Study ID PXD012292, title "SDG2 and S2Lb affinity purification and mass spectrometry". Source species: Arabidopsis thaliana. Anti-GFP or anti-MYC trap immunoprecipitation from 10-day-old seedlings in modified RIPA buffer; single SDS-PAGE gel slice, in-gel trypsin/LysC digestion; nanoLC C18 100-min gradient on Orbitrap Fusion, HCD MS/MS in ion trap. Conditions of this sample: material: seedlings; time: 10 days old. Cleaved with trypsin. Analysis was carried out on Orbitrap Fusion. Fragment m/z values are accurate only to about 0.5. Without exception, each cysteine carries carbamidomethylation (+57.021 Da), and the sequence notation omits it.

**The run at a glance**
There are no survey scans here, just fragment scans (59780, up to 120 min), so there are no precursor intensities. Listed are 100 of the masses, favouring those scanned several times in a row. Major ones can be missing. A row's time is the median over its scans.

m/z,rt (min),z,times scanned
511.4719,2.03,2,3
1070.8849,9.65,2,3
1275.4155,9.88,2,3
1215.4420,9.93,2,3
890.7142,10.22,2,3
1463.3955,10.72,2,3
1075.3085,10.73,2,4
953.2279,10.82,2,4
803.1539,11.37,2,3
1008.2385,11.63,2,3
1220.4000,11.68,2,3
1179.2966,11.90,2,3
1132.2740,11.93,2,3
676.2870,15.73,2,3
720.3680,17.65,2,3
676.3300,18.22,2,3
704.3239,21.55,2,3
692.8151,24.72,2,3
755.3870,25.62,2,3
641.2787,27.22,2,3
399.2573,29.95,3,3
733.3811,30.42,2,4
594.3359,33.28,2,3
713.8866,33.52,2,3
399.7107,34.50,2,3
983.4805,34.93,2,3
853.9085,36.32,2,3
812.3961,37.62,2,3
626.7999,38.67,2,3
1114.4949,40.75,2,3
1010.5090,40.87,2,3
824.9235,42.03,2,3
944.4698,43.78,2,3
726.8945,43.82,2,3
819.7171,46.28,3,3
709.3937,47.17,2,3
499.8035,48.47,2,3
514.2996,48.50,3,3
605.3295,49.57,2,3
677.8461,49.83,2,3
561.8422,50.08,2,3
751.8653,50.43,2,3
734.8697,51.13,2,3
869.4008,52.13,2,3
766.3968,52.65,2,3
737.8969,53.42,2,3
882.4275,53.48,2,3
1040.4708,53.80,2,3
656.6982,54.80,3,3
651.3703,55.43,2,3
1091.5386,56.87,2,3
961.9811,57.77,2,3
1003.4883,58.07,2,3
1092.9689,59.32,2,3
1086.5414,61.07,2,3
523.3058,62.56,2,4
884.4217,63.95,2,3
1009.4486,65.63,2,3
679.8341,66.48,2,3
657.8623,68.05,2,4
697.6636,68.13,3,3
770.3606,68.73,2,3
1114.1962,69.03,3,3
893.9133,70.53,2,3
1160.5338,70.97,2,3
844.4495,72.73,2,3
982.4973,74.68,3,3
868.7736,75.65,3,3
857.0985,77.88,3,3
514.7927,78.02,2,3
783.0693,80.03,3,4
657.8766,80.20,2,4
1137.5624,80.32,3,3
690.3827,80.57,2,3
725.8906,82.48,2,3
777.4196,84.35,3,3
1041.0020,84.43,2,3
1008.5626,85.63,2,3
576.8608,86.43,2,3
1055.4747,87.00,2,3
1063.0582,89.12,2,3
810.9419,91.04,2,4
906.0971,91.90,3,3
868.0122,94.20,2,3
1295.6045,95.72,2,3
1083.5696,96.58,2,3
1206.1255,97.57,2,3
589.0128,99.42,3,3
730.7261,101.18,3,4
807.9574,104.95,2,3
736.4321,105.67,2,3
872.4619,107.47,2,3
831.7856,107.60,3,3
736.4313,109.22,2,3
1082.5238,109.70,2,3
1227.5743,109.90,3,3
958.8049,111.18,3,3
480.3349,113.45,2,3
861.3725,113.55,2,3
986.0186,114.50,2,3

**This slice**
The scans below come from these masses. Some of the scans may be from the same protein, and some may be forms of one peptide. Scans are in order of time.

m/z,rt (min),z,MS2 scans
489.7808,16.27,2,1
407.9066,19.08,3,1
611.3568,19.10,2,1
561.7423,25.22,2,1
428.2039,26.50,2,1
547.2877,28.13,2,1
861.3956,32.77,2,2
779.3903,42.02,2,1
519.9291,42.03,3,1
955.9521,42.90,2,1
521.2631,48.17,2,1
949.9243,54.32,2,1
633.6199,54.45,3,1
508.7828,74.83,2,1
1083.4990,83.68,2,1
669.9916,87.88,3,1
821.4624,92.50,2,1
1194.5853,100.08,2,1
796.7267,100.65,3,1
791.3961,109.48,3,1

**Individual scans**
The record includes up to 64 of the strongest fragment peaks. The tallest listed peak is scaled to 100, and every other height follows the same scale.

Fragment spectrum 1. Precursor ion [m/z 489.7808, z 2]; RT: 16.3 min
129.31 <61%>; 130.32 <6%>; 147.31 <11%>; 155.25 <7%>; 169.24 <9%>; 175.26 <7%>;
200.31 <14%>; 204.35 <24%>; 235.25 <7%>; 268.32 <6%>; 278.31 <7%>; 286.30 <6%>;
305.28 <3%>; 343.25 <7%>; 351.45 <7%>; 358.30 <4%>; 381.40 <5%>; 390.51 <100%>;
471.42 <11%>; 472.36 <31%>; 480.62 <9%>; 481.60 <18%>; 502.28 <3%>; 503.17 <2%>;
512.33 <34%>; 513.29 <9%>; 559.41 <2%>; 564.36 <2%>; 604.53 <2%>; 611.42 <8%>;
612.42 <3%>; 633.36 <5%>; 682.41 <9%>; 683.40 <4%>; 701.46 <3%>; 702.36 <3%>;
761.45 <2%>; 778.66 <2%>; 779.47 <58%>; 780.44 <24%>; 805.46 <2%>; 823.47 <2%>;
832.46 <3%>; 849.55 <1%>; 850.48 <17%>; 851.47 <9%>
Peak labels: y1 147.31, y2 278.31, y4 512.33, y5 611.42, y6 682.41, y7 779.47, y7++ 390.51, y8 850.48, b2 200.31, b6 564.36, b7 701.46, b8 832.46, y1-H2O 129.31, y7-H2O 761.45, precursor-H2O++ 480.62, precursor-NH3++ 481.60, y4 13C 513.29, y5 13C 612.42, y7 13C 780.44, y8 13C 851.47
Potential peptides:
1) KAPAVPHMK (prob. 99%)

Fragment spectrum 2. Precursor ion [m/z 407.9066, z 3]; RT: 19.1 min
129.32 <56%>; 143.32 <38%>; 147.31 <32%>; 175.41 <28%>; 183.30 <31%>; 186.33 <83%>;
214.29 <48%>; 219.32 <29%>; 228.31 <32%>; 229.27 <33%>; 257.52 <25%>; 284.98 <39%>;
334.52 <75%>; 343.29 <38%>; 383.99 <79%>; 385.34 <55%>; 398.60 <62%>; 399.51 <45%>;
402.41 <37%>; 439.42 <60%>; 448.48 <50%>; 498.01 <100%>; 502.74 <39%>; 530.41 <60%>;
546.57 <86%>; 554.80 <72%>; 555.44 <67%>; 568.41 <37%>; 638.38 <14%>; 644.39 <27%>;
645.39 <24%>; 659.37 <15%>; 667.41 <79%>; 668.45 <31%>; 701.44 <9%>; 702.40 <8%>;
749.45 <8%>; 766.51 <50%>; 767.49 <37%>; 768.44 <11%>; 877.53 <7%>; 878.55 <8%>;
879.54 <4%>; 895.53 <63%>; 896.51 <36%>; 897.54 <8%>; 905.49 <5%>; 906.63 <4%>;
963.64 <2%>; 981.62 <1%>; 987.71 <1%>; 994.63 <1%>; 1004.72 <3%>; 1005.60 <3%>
Peak labels: y1 147.31, y4 530.41, y5 667.41, y5++ 334.52, y6 766.51, y6++ 383.99, y7 895.53, y7++ 448.48, y8 994.63, y8++ 498.01, y9++ 554.80, b2 228.31, y6-NH3 749.45, y7-H2O 877.53, y7-NH3 878.55, y5 13C 668.45, y7-NH3 13C 879.54, y7 13C 896.51
Potential peptides:
1) INVEVHNIRK (prob. 99%)

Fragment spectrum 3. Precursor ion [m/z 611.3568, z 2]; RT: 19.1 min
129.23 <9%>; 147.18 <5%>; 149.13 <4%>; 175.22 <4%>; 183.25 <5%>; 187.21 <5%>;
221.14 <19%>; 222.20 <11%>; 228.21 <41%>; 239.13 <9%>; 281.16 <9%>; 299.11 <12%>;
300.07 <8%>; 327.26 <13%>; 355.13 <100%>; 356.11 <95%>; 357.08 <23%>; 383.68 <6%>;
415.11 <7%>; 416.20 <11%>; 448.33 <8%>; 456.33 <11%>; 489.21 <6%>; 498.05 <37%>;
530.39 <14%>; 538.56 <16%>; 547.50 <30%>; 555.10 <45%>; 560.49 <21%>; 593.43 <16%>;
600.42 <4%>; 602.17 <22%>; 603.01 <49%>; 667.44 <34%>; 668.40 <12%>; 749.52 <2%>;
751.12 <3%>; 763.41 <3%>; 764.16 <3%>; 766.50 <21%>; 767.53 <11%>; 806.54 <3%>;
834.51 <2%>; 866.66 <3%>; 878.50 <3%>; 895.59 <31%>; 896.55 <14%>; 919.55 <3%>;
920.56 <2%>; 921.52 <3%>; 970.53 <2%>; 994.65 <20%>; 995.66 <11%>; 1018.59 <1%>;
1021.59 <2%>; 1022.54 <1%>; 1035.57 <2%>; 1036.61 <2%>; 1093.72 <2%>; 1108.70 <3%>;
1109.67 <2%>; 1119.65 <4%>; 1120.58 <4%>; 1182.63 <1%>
The same neutral mass as scan 2, in a different charge state and at about the same time. Recurring here: that scan's y4, y5, y6, y7, y7++, y8, y8++ and y9++.
Peak labels: y1 147.18, y3 416.20, y4 530.39, y5 667.44, y6 766.50, y7 895.59, y7++ 448.33, y8 994.65, y8++ 498.05, y9 1108.70, y9++ 555.10, b2 228.21, b3 327.26, b4 456.33, b7 806.54, b8 919.55, b9++ 538.56, y1-H2O 129.23, y6-NH3 749.52, y7-NH3 878.50, a3 299.11, precursor-H2O++ 602.17, y5 13C 668.40, y6 13C 767.53, y7 13C 896.55, b8 13C 920.56, y8 13C 995.66, y9 13C 1109.67
Potential peptides:
1) INVEVHNIRK (prob. 99%)

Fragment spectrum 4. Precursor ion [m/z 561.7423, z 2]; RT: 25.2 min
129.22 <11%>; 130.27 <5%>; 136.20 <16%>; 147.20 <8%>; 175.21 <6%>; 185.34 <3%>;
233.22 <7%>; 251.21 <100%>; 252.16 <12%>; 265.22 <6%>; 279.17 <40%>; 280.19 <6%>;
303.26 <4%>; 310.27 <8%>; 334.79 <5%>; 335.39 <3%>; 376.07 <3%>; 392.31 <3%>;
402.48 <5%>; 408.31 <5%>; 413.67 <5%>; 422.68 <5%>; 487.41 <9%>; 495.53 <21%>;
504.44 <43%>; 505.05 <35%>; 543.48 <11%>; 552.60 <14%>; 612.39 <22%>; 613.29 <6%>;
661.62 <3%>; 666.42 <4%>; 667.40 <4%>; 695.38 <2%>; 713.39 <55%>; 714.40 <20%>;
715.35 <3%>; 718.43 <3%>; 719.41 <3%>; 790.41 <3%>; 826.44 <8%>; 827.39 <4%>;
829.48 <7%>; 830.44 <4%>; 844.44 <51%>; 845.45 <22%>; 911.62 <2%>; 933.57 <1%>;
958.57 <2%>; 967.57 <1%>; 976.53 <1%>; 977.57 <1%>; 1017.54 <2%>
Peak labels: y1 147.20, y2 310.27, y5 612.39, y6 713.39, y7 844.44, y7++ 422.68, y8++ 504.44, b2 279.17, b8 976.53, y1-H2O 129.22, y6-H2O 695.38, y7-H2O 826.44, y8-H2O++ 495.53, b3-H2O 392.31, b8-H2O 958.57, a2 251.21, precursor-H2O++ 552.60, immonium Y 136.20, y5 13C 613.29, y6 13C 714.40, y7 13C 845.45
Potential peptides:
1) DYMTSSQYK (prob. 99%)

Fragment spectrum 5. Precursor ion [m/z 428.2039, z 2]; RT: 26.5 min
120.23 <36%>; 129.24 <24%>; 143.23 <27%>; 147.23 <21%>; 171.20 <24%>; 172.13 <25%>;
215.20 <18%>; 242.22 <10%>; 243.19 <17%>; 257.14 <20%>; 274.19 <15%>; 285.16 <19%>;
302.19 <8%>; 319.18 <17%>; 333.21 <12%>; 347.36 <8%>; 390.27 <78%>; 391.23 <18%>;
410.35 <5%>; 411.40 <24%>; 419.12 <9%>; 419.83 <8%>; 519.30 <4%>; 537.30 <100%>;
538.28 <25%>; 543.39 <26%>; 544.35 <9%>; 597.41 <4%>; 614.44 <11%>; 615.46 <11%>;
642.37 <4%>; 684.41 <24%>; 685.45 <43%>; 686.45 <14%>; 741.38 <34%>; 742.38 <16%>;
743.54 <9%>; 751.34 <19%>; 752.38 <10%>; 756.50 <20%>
Peak labels: y1 147.23, y3 333.21, y4 390.27, y5 537.30, y6 684.41, y7 741.38, b2 172.13, b3 319.18, y1-H2O 129.24, y5-H2O 519.30, b3-NH3 302.19, precursor-H2O++ 419.12, immonium F 120.23, y4 13C 391.23, y5 13C 538.28, y7 13C 742.38
Potential peptides:
1) NGFFGGEK (prob. 99%)

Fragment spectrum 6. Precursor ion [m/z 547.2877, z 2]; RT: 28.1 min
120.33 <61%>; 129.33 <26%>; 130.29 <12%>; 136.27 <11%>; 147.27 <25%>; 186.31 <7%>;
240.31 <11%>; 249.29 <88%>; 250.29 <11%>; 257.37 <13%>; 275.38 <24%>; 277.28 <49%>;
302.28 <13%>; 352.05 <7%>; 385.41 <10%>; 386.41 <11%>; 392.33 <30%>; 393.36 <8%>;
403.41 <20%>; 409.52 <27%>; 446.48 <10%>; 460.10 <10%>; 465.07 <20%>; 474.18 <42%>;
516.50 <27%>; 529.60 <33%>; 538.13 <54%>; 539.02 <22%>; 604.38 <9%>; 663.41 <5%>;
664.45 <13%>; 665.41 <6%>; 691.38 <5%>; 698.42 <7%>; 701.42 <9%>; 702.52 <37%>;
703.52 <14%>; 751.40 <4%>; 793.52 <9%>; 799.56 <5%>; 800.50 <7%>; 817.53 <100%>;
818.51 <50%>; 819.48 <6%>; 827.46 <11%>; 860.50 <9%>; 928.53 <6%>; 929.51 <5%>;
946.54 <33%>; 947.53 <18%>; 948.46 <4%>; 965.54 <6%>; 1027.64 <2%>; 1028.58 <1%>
Peak labels: y1 147.27, y2 275.38, y3 403.41, y4 516.50, y5 702.52, y5++ 352.05, y6 817.53, y6++ 409.52, y7 946.54, y7++ 474.18, b2 277.28, b3 392.33, b5 691.38, b6 819.48, y1-H2O 129.33, y2-H2O 257.37, y3-H2O 385.41, y3-NH3 386.41, y6-H2O 799.56, y6-NH3 800.50, y7-H2O 928.53, y7-H2O++ 465.07, a2 249.29, a5 663.41, precursor-H2O++ 538.13, b3 13C 393.36, y5 13C 703.52, y6 13C 818.51
Potential peptides:
1) FEDWIQKK (prob. 99%)

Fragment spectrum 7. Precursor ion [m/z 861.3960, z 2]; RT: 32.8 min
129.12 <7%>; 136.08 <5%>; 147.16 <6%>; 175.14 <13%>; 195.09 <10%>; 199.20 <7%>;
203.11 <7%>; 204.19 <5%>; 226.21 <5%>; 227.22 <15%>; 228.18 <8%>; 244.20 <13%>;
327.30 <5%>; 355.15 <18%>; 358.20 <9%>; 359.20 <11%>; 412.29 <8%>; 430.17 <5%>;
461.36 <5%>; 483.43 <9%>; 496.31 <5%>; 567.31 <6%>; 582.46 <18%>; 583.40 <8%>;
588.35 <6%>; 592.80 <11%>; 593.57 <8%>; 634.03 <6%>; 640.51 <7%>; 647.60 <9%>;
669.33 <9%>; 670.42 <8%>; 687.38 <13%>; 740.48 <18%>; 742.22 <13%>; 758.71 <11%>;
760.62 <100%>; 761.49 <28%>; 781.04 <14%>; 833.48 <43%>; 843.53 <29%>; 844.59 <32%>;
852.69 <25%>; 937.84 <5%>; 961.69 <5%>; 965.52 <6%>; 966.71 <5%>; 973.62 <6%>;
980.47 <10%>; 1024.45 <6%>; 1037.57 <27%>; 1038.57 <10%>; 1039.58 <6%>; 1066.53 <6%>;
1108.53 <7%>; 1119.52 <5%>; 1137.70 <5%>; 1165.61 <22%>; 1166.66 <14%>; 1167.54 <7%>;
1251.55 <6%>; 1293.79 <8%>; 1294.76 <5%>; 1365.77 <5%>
Peak labels: y3 359.20, y7 833.48, y8 980.47, y9 1037.57, y10 1108.53, y11 1165.61, y12 1293.79, y12++ 647.60, y14++ 760.62, b2 203.11, b8 742.22, y2-H2O 244.20, y1 or a2 175.14, precursor-H2O++ 852.69, y9 13C 1038.57, y11 13C 1166.66, y12 13C 1294.76
Potential peptides:
1) TTPEQGAGFPEM[+15.9949]TPSR (prob. 99%)

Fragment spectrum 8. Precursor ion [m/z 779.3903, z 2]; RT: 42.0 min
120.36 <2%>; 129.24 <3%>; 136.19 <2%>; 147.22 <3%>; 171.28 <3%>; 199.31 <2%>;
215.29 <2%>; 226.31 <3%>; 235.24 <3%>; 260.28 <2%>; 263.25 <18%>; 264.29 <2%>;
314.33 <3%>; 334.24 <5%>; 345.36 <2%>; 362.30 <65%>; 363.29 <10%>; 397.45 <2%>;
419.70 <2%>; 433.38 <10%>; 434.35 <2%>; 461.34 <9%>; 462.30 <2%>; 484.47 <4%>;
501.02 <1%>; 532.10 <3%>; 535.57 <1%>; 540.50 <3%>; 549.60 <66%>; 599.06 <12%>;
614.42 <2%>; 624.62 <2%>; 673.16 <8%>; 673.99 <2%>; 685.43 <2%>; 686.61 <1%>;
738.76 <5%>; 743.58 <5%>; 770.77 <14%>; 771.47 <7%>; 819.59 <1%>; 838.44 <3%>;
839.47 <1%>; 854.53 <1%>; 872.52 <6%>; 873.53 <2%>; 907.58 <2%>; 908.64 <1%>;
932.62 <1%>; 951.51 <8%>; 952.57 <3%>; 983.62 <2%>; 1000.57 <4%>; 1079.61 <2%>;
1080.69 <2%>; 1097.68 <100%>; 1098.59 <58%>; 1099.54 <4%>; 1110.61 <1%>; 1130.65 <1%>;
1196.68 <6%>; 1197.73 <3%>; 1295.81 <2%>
Peak labels: y1 147.22, y2 260.28, y3 397.45, y4 484.47, y6 743.58, y7 872.52, y8 1000.57, y9 1097.68, y9++ 549.60, y10 1196.68, y10++ 599.06, b2 263.25, b3 362.30, b4 461.34, y1-H2O 129.24, y7-H2O 854.53, y9-H2O 1079.61, a2 235.24, a3 334.24, a4 433.38, precursor-H2O++ 770.77, b3 13C 363.29, b4 13C 462.30, y7 13C 873.53, y9 13C 1098.59, y10 13C 1197.73
Potential peptides:
1) FDVVPQECVSHIK (prob. 99%)

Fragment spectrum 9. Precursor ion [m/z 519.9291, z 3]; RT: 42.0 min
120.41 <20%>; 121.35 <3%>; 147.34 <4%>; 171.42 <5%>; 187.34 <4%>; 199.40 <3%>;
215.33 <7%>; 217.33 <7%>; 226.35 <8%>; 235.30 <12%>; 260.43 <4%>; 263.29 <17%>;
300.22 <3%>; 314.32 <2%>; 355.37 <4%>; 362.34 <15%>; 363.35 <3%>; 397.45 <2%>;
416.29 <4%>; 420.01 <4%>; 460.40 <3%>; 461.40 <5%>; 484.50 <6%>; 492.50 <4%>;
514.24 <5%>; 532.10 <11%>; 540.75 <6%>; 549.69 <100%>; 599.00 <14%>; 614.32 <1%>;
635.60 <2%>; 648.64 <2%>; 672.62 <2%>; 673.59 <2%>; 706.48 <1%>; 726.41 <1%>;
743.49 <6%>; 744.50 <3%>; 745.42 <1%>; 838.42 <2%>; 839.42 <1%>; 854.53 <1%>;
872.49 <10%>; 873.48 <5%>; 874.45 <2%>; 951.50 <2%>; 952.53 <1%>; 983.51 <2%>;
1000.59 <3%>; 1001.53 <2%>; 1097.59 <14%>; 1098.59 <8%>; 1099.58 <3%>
The same neutral mass as scan 8, at another charge and at about the same time. Recurring here: scan 8's y3, y4, y6, y7, y8, y9, y9++ and y10++.
Peak labels: y1 147.34, y2 260.43, y3 397.45, y3++ 199.40, y4 484.50, y6 743.49, y7 872.49, y8 1000.59, y9 1097.59, y9++ 549.69, y10++ 599.00, b2 263.29, b3 362.34, b4 461.40, a2 235.30, precursor-H2O+++ 514.24, immonium F 120.41, b3 13C 363.35, y6 13C 744.50, y7 13C 873.48, y8 13C 1001.53, y9 13C 1098.59
Potential peptides:
1) FDVVPQECVSHIK (prob. 99%)

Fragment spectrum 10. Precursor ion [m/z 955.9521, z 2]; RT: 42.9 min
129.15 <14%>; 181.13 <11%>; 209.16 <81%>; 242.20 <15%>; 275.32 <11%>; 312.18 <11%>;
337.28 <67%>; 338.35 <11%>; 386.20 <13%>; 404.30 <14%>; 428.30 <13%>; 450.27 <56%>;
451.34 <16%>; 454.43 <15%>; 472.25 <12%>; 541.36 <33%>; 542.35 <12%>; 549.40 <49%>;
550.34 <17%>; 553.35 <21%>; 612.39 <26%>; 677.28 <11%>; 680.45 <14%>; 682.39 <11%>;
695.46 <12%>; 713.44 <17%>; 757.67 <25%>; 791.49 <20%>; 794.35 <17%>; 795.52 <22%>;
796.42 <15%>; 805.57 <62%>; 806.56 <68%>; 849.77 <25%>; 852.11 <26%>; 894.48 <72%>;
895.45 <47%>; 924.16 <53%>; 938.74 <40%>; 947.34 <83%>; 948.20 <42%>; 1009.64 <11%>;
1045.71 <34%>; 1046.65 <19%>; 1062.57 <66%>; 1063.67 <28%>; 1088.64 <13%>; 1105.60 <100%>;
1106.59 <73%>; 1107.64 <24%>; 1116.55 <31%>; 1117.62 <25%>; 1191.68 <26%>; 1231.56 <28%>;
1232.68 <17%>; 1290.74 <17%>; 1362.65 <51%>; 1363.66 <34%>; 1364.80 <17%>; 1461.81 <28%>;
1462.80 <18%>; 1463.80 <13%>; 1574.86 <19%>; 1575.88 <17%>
Peak labels: y2 275.32, y3 404.30, y4 541.36, y5 612.39, y9 1116.55, y10 1231.56, y11 1362.65, y12 1461.81, y13 1574.86, y14++ 852.11, b2 209.16, b3 337.28, b4 450.27, b5 549.40, b6 680.45, b7 795.52, y1-H2O 129.15, y3-H2O 386.20, y7-H2O 894.48, a2 181.13, precursor-H2O++ 947.34, b4 13C 451.34, y4 13C 542.35, b5 13C 550.34, y7-H2O 13C 895.45, y9 13C 1117.62, y10 13C 1232.68, y11 13C 1363.66, y12 13C 1462.80, y13 13C 1575.88
Potential peptides:
1) AHQLVMDGFNWAHEQK (prob. 99%)

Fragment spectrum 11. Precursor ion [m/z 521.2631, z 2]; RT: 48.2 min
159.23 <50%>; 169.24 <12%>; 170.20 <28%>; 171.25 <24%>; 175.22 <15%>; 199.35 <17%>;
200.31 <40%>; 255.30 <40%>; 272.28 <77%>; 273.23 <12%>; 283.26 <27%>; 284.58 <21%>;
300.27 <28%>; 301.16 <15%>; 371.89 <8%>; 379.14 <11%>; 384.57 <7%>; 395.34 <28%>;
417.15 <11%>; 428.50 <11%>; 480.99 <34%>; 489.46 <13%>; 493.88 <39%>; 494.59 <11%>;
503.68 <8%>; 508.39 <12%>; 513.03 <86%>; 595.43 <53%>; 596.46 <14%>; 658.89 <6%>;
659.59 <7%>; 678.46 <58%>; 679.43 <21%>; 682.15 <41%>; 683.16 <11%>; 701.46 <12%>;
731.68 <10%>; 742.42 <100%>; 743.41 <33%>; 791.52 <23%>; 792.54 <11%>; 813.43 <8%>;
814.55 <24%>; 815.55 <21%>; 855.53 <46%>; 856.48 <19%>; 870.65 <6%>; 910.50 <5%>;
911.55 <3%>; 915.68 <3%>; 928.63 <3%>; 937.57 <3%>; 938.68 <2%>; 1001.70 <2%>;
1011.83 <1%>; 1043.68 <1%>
Peak labels: y1 175.22, y3 395.34, y4 508.39, y5 595.43, y6 742.42, y6++ 371.89, y7 855.53, y7++ 428.50, b2 300.27, b2-NH3 283.26, a2 272.28, y5 13C 596.46, y6 13C 743.41, y7 13C 856.48
Potential peptides:
1) WLM[+15.9949]SLGYR (prob. 99%)

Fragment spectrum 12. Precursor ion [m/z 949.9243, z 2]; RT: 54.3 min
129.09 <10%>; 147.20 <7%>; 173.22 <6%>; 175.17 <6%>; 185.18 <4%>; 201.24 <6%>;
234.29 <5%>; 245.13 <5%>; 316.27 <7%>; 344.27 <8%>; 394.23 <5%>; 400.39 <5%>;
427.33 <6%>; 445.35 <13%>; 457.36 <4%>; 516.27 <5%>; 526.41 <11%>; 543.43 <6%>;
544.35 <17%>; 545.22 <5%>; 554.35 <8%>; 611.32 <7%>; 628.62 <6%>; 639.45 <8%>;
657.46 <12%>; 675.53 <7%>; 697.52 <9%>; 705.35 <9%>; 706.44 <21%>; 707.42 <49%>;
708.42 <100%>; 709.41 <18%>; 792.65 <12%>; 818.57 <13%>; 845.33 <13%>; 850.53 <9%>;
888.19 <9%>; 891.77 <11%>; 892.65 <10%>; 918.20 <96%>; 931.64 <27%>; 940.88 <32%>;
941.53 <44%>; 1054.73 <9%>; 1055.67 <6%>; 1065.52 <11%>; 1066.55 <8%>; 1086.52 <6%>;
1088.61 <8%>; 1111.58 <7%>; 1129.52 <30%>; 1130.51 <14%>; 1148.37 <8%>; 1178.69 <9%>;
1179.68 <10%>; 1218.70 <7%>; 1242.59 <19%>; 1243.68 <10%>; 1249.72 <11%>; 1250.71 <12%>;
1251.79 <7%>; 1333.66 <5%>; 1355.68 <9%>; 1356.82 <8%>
Peak labels: y1 147.20, y2 234.29, y3 394.23, y4 554.35, y7 845.33, y9 1129.52, y10 1242.59, y11 1355.68, y13++ 792.65, b2 201.24, b3 316.27, b4 445.35, b5 544.35, b6 657.46, b9 1054.73, y1-H2O 129.09, b4-H2O 427.33, b5-H2O 526.41, b6-H2O 639.45, a2 173.22, a5 516.27, precursor-H2O++ 940.88, b5 13C 545.22, b9 13C 1055.67, y9 13C 1130.51, y10 13C 1243.68, y11 13C 1356.82
Potential peptides:
1) TVDEVILHFGSM[+15.9949]CCSK (prob. 99%)

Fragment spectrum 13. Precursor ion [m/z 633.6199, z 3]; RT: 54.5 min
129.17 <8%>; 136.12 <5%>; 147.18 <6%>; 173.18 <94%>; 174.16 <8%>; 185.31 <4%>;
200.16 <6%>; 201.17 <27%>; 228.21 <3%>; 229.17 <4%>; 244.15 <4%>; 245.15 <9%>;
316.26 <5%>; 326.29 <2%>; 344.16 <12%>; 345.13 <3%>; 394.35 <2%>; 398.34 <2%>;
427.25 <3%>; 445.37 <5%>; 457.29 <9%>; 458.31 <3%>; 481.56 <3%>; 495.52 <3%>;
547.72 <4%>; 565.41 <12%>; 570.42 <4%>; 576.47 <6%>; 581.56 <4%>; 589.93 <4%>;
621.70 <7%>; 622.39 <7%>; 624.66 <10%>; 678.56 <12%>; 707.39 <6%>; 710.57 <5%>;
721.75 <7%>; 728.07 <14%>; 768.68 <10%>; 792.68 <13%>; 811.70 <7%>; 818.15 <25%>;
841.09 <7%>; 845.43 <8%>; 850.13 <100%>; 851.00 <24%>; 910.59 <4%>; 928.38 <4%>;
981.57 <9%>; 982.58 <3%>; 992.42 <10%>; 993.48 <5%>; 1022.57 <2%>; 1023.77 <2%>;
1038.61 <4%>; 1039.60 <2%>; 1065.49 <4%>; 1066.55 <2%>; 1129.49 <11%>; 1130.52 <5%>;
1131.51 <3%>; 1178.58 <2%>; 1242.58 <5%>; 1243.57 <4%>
The same neutral mass as scan 12, at another charge and at about the same time. Shared peaks include scan 12's b2, b3, y1, y3, y7, y9, y10 and y13++.
Peak labels: y1 147.18, y3 394.35, y7 845.43, y8 992.42, y9 1129.49, y9++ 565.41, y10 1242.58, y11++ 678.56, y12++ 728.07, y13++ 792.68, y14++ 850.13, b2 201.17, b3 316.26, y1-H2O 129.17, b4-H2O 427.25, a2 173.18, y8 13C 993.48, y9 13C 1130.52, y10 13C 1243.57
Potential peptides:
1) TVDEVILHFGSM[+15.9949]CCSK (prob. 99%)

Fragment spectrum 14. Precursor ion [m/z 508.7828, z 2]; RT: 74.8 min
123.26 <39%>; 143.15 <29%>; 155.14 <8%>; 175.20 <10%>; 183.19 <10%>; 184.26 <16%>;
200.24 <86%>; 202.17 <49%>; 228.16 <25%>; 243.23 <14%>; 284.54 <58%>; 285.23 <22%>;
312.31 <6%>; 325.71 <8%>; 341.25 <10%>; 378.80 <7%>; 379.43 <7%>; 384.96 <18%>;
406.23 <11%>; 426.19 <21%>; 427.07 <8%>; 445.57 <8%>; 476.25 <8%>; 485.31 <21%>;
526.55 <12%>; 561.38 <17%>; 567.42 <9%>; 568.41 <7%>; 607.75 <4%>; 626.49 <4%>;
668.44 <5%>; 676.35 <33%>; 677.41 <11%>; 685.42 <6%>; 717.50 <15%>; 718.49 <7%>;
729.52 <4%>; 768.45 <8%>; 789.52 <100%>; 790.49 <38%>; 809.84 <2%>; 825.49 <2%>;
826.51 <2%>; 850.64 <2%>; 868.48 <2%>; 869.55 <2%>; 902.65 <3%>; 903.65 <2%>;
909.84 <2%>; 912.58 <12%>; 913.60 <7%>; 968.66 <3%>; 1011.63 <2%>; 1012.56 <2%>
Peak labels: y1 175.20, y4 561.38, y5 676.35, y6 789.52, y7 902.65, b2 228.16, b3 341.25, b6 729.52, b7-NH3 825.49, a2 200.24, y5 13C 677.41, y6 13C 790.49, b7-NH3 13C 826.51, y7 13C 903.65
Potential peptides:
1) NILDCILR (prob. 99%)

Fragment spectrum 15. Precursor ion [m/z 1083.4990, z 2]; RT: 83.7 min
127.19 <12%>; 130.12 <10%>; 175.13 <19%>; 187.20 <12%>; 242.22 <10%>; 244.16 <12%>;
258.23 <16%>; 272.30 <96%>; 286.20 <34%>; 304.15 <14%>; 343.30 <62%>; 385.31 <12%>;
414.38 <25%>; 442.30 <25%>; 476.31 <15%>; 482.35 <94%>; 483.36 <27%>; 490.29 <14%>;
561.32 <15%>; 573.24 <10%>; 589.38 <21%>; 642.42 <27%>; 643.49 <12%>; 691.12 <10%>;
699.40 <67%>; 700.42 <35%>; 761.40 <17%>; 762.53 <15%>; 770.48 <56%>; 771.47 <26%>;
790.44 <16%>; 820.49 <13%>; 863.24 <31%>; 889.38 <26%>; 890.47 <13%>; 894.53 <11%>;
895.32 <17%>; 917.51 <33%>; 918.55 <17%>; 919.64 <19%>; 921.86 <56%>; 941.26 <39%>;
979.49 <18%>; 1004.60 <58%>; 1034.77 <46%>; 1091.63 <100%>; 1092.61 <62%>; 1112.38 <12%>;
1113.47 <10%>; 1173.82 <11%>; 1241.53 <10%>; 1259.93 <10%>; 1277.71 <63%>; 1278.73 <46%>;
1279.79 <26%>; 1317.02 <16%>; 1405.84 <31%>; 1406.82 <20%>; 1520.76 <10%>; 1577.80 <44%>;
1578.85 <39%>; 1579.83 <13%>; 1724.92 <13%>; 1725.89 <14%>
Peak labels: y1 175.13, y2 272.30, y3 385.31, y4 482.35, y5 642.42, y6 699.40, y7 770.48, y8 917.51, y9 1004.60, y10 1091.63, y11 1277.71, y12 1405.84, y13 1520.76, y14 1577.80, y15 1724.92, y15++ 863.24, y17++ 941.26, b2 286.20, b3 343.30, b4 442.30, b5 589.38, b7 761.40, b8 889.38, a2 258.23, a4 414.38, a5 561.32, y4 13C 483.36, y5 13C 643.49, y6 13C 700.42, y7 13C 771.47, b8 13C 890.47, y8 13C 918.55, y10 13C 1092.61, y11 13C 1278.73, y12 13C 1406.82, y14 13C 1578.85, y15 13C 1725.89
Potential peptides:
1) VWGVM[+15.9949]GDQWSSFAGCPLPR (prob. 99%)

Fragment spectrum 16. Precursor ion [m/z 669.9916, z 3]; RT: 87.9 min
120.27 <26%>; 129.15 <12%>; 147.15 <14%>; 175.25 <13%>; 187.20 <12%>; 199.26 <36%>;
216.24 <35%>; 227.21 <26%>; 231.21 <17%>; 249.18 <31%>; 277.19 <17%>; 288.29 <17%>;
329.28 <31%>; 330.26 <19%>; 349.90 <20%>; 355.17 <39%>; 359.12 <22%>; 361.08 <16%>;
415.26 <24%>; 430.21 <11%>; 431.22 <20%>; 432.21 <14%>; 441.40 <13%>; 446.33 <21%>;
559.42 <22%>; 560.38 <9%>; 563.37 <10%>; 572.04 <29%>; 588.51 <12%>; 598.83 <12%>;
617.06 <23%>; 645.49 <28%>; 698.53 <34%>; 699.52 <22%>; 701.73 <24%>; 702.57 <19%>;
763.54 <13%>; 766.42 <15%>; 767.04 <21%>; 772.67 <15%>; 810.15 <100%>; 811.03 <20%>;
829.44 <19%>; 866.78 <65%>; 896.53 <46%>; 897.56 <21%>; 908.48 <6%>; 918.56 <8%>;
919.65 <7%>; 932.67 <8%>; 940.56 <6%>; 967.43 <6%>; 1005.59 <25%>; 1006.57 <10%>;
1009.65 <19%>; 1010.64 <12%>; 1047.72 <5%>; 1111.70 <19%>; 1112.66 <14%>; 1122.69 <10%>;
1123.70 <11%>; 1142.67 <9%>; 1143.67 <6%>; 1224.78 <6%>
Peak labels: y1 175.25, y2 288.29, y7 918.56, y8 1005.59, y9 1142.67, y9++ 572.04, y12++ 766.42, y13++ 810.15, y14++ 866.78, b2 277.19, b15-H2O++ 908.48, a2 249.18, y5 or y10++ 645.49, immonium F 120.27, y8 13C 1006.57, y9 13C 1143.67
Potential peptides:
1) EFLSELFHSICNNEIR (prob. 99%)

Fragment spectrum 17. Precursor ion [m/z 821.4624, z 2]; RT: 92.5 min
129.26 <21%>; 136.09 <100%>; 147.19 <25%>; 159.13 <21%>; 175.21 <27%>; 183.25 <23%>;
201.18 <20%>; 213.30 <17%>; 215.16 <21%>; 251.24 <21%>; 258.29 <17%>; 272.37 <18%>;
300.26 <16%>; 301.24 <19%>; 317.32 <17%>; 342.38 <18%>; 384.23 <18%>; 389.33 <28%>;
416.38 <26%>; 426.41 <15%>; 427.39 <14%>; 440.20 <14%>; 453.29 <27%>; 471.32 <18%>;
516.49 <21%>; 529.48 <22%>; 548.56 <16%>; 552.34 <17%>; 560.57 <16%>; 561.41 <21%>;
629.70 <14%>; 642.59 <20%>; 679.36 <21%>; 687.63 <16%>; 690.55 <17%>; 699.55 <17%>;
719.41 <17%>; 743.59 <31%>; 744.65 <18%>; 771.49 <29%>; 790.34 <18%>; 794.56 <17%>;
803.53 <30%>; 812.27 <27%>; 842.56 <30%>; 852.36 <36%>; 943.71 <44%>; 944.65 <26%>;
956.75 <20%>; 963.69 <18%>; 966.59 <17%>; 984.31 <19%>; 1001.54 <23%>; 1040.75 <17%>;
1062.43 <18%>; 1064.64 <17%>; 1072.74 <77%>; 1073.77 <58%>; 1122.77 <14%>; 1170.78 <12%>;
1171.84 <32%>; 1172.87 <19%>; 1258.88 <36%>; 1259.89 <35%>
Peak labels: y1 147.19, y3 317.32, y4 416.38, y5 529.48, y6 642.59, y7 743.59, y8 842.56, y9 943.71, y10 1072.74, y11 1171.84, y12 1258.88, b3 384.23, b4 471.32, y1-H2O 129.26, y3-NH3 300.26, b4-H2O 453.29, b5-H2O 552.34, immonium Y 136.09, y7 13C 744.65, y9 13C 944.65, y10 13C 1073.77, y11 13C 1172.87, y12 13C 1259.89
Potential peptides:
1) GYYSVETVTLLVGLK (prob. 99%)

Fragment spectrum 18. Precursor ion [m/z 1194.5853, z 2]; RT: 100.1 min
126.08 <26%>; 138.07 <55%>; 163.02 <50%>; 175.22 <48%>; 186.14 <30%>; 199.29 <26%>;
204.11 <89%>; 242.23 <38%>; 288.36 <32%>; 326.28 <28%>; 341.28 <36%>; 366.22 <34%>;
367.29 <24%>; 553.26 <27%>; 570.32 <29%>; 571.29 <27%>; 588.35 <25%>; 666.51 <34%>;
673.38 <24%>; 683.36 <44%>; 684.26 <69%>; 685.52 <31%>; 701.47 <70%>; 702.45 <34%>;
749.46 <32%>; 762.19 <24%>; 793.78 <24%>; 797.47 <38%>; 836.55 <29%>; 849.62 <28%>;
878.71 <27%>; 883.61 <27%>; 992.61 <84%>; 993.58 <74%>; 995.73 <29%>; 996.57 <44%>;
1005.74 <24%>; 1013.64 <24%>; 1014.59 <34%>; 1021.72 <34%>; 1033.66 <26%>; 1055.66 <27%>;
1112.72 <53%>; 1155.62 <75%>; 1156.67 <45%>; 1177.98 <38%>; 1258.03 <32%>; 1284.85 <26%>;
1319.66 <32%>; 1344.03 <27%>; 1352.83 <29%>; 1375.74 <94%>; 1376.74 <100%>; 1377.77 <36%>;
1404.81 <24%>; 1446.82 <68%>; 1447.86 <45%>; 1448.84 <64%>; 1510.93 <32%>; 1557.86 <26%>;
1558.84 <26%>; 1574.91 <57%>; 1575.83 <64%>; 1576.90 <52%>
Peak labels: y1 175.22, y2 288.36, y6 749.46, y8 992.61, y9 1155.62, y11 1375.74, y12 1446.82, y13 1574.91, b6 588.35, b7 701.47, b10 1013.64, y13-NH3 1557.86, b3-H2O 242.23, b4-H2O 341.28, b6-H2O 570.32, b7-H2O 683.36, b8-NH3 797.47, b10-H2O 995.73, a7 673.38, b7 13C 702.45, y9 13C 1156.67, y11 13C 1376.74, y12 13C 1447.86, y13-NH3 13C 1558.84, y13 13C 1575.83
Potential peptides:
1) SATVDNLIQAGYYGWSNLM[+15.9949]LR (prob. 99%)

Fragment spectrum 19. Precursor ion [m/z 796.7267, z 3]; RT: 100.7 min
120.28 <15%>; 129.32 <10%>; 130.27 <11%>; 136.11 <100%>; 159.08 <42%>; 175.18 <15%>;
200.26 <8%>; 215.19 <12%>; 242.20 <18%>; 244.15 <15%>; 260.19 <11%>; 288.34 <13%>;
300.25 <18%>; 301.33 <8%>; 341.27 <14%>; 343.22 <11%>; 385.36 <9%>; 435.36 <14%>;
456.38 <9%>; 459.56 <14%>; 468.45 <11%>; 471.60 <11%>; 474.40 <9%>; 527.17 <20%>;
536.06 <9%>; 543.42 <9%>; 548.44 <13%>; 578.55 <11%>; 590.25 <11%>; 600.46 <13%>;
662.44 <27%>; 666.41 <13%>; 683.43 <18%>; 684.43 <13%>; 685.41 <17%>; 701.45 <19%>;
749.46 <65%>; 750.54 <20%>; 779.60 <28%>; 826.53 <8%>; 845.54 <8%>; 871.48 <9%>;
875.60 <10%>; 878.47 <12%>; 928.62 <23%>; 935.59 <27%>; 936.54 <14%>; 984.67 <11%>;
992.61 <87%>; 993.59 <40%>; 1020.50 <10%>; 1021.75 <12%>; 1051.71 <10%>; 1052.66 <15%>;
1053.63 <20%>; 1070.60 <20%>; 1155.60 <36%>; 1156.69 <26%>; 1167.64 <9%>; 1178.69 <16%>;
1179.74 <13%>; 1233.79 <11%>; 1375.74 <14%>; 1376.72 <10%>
Same neutral mass as scan 18, in a different charge state. Recurring here: that scan's b7, y1, y2, y6, y8, y9 and y11.
Peak labels: y1 175.18, y2 288.34, y3 435.36, y4 548.44, y5 662.44, y6 749.46, y7 935.59, y7++ 468.45, y8 992.61, y9 1155.60, y9++ 578.55, y11 1375.74, b3 260.19, b5 474.40, b7 701.45, b11 1070.60, b11++ 536.06, b12 1233.79, b3-H2O 242.20, b4-H2O 341.27, b7-H2O 683.43, immonium Y 136.11, y6 13C 750.54, y7 13C 936.54, y8 13C 993.59, y9 13C 1156.69, y11 13C 1376.72
Potential peptides:
1) SATVDNLIQAGYYGWSNLM[+15.9949]LR (prob. 99%)

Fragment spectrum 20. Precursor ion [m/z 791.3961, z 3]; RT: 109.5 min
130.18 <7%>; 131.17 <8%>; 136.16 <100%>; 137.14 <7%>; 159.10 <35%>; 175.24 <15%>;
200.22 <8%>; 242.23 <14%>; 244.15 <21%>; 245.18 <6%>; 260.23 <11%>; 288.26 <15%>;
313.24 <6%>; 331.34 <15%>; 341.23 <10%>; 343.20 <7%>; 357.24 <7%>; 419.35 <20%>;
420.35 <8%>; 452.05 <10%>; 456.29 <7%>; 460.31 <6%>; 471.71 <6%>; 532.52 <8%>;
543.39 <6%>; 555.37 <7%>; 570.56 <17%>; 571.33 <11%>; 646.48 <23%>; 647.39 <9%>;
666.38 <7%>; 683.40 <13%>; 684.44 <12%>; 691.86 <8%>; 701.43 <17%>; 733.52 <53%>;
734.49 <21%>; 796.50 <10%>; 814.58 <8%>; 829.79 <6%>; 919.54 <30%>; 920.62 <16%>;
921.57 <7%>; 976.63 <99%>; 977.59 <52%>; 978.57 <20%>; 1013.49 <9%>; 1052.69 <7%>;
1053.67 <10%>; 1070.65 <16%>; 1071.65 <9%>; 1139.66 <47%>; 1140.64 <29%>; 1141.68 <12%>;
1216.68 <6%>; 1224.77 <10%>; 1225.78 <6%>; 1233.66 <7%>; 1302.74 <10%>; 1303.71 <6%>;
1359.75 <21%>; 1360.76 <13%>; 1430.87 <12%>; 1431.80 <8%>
Against scan 18, this peptide measures about 15.99 Da lighter. Recurring here: that scan's b7, b10, y1 and y2. Moved by the same mass: that scan's y6 to 733.52, y8 to 976.63, y9 to 1139.66, y11 to 1359.75, y12 to 1430.87.
Peak labels: y1 175.24, y2 288.26, y3 419.35, y4 532.52, y5 646.48, y6 733.52, y7 919.54, y7++ 460.31, y8 976.63, y9 1139.66, y9++ 570.56, y10 1302.74, y11 1359.75, y12 1430.87, b3 260.23, b7 701.43, b8 814.58, b10 1013.49, b11 1070.65, b12 1233.66, b3-H2O 242.23, b4-H2O 341.23, b5-H2O 456.29, b7-H2O 683.40, b8-H2O 796.50, b11-H2O 1052.69, b12-NH3 1216.68, a2 131.17, a4 331.34, immonium Y 136.16, y3 13C 420.35, y5 13C 647.39, y6 13C 734.49, y7 13C 920.62, b11 13C 1071.65, y9 13C 1140.64, y10 13C 1303.71, y11 13C 1360.76, y12 13C 1431.80
Potential peptides:
1) SATVDNLIQAGYYGWSNLMLR (prob. 99%)

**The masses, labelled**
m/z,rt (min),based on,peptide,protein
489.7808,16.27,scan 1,KAPAVPHMK,hypothetical protein (A0A178WEF3)
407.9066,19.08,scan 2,INVEVHNIRK,hypothetical protein (A0A178WEF3)
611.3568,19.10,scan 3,INVEVHNIRK,hypothetical protein (A0A178WEF3)
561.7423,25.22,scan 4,DYMTSSQYK,hypothetical protein (A0A178WEF3)
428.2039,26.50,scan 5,NGFFGGEK,hypothetical protein (A0A178WEF3)
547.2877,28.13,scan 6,FEDWIQKK,hypothetical protein (A0A178WEF3)
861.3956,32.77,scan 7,TTPEQGAGFPEM[+15.9949]TPSR,GN
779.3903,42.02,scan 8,FDVVPQECVSHIK,hypothetical protein (A0A178WEF3)
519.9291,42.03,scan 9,FDVVPQECVSHIK,hypothetical protein (A0A178WEF3)
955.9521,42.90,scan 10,AHQLVMDGFNWAHEQK,PP2A4
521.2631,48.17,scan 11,WLM[+15.9949]SLGYR,hypothetical protein (A0A178WEF3)
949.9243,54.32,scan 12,TVDEVILHFGSM[+15.9949]CCSK,hypothetical protein (A0A178WEF3)
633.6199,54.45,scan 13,TVDEVILHFGSM[+15.9949]CCSK,hypothetical protein (A0A178WEF3)
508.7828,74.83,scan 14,NILDCILR,GN
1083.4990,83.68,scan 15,VWGVM[+15.9949]GDQWSSFAGCPLPR,hypothetical protein (A0A178WEF3)
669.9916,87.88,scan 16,EFLSELFHSICNNEIR,GN
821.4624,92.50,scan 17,GYYSVETVTLLVGLK,PP2A4
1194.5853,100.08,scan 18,SATVDNLIQAGYYGWSNLM[+15.9949]LR,hypothetical protein (A0A178WEF3)
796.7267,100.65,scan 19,SATVDNLIQAGYYGWSNLM[+15.9949]LR,hypothetical protein (A0A178WEF3)
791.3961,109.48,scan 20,SATVDNLIQAGYYGWSNLMLR,hypothetical protein (A0A178WEF3)

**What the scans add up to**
- Scans 1, 2, 3, 4, 5, 6, 8, 9, 11, 12, 13, 15, 18, 19 and 20: 10 peptides of hypothetical protein (AXX17_At1g03340, A0A178WEF3). These scans cover residues 60-91, 97-112, 139-146, 152-168, 193-213 and 232-258 of its 271 residues.
- Scans 7, 14 and 16: 3 peptides of ARF guanine-nucleotide exchange factor GNOM (GN, Q42510). These scans cover residues 731-762 and 893-900 of its 1451 residues.
- Scans 10 and 17: 2 peptides of Serine/threonine-protein phosphatase PP2A-4 catalytic subunit (PP2A4, P48578). These scans cover residues 94-108 and 244-259 of its 313 residues.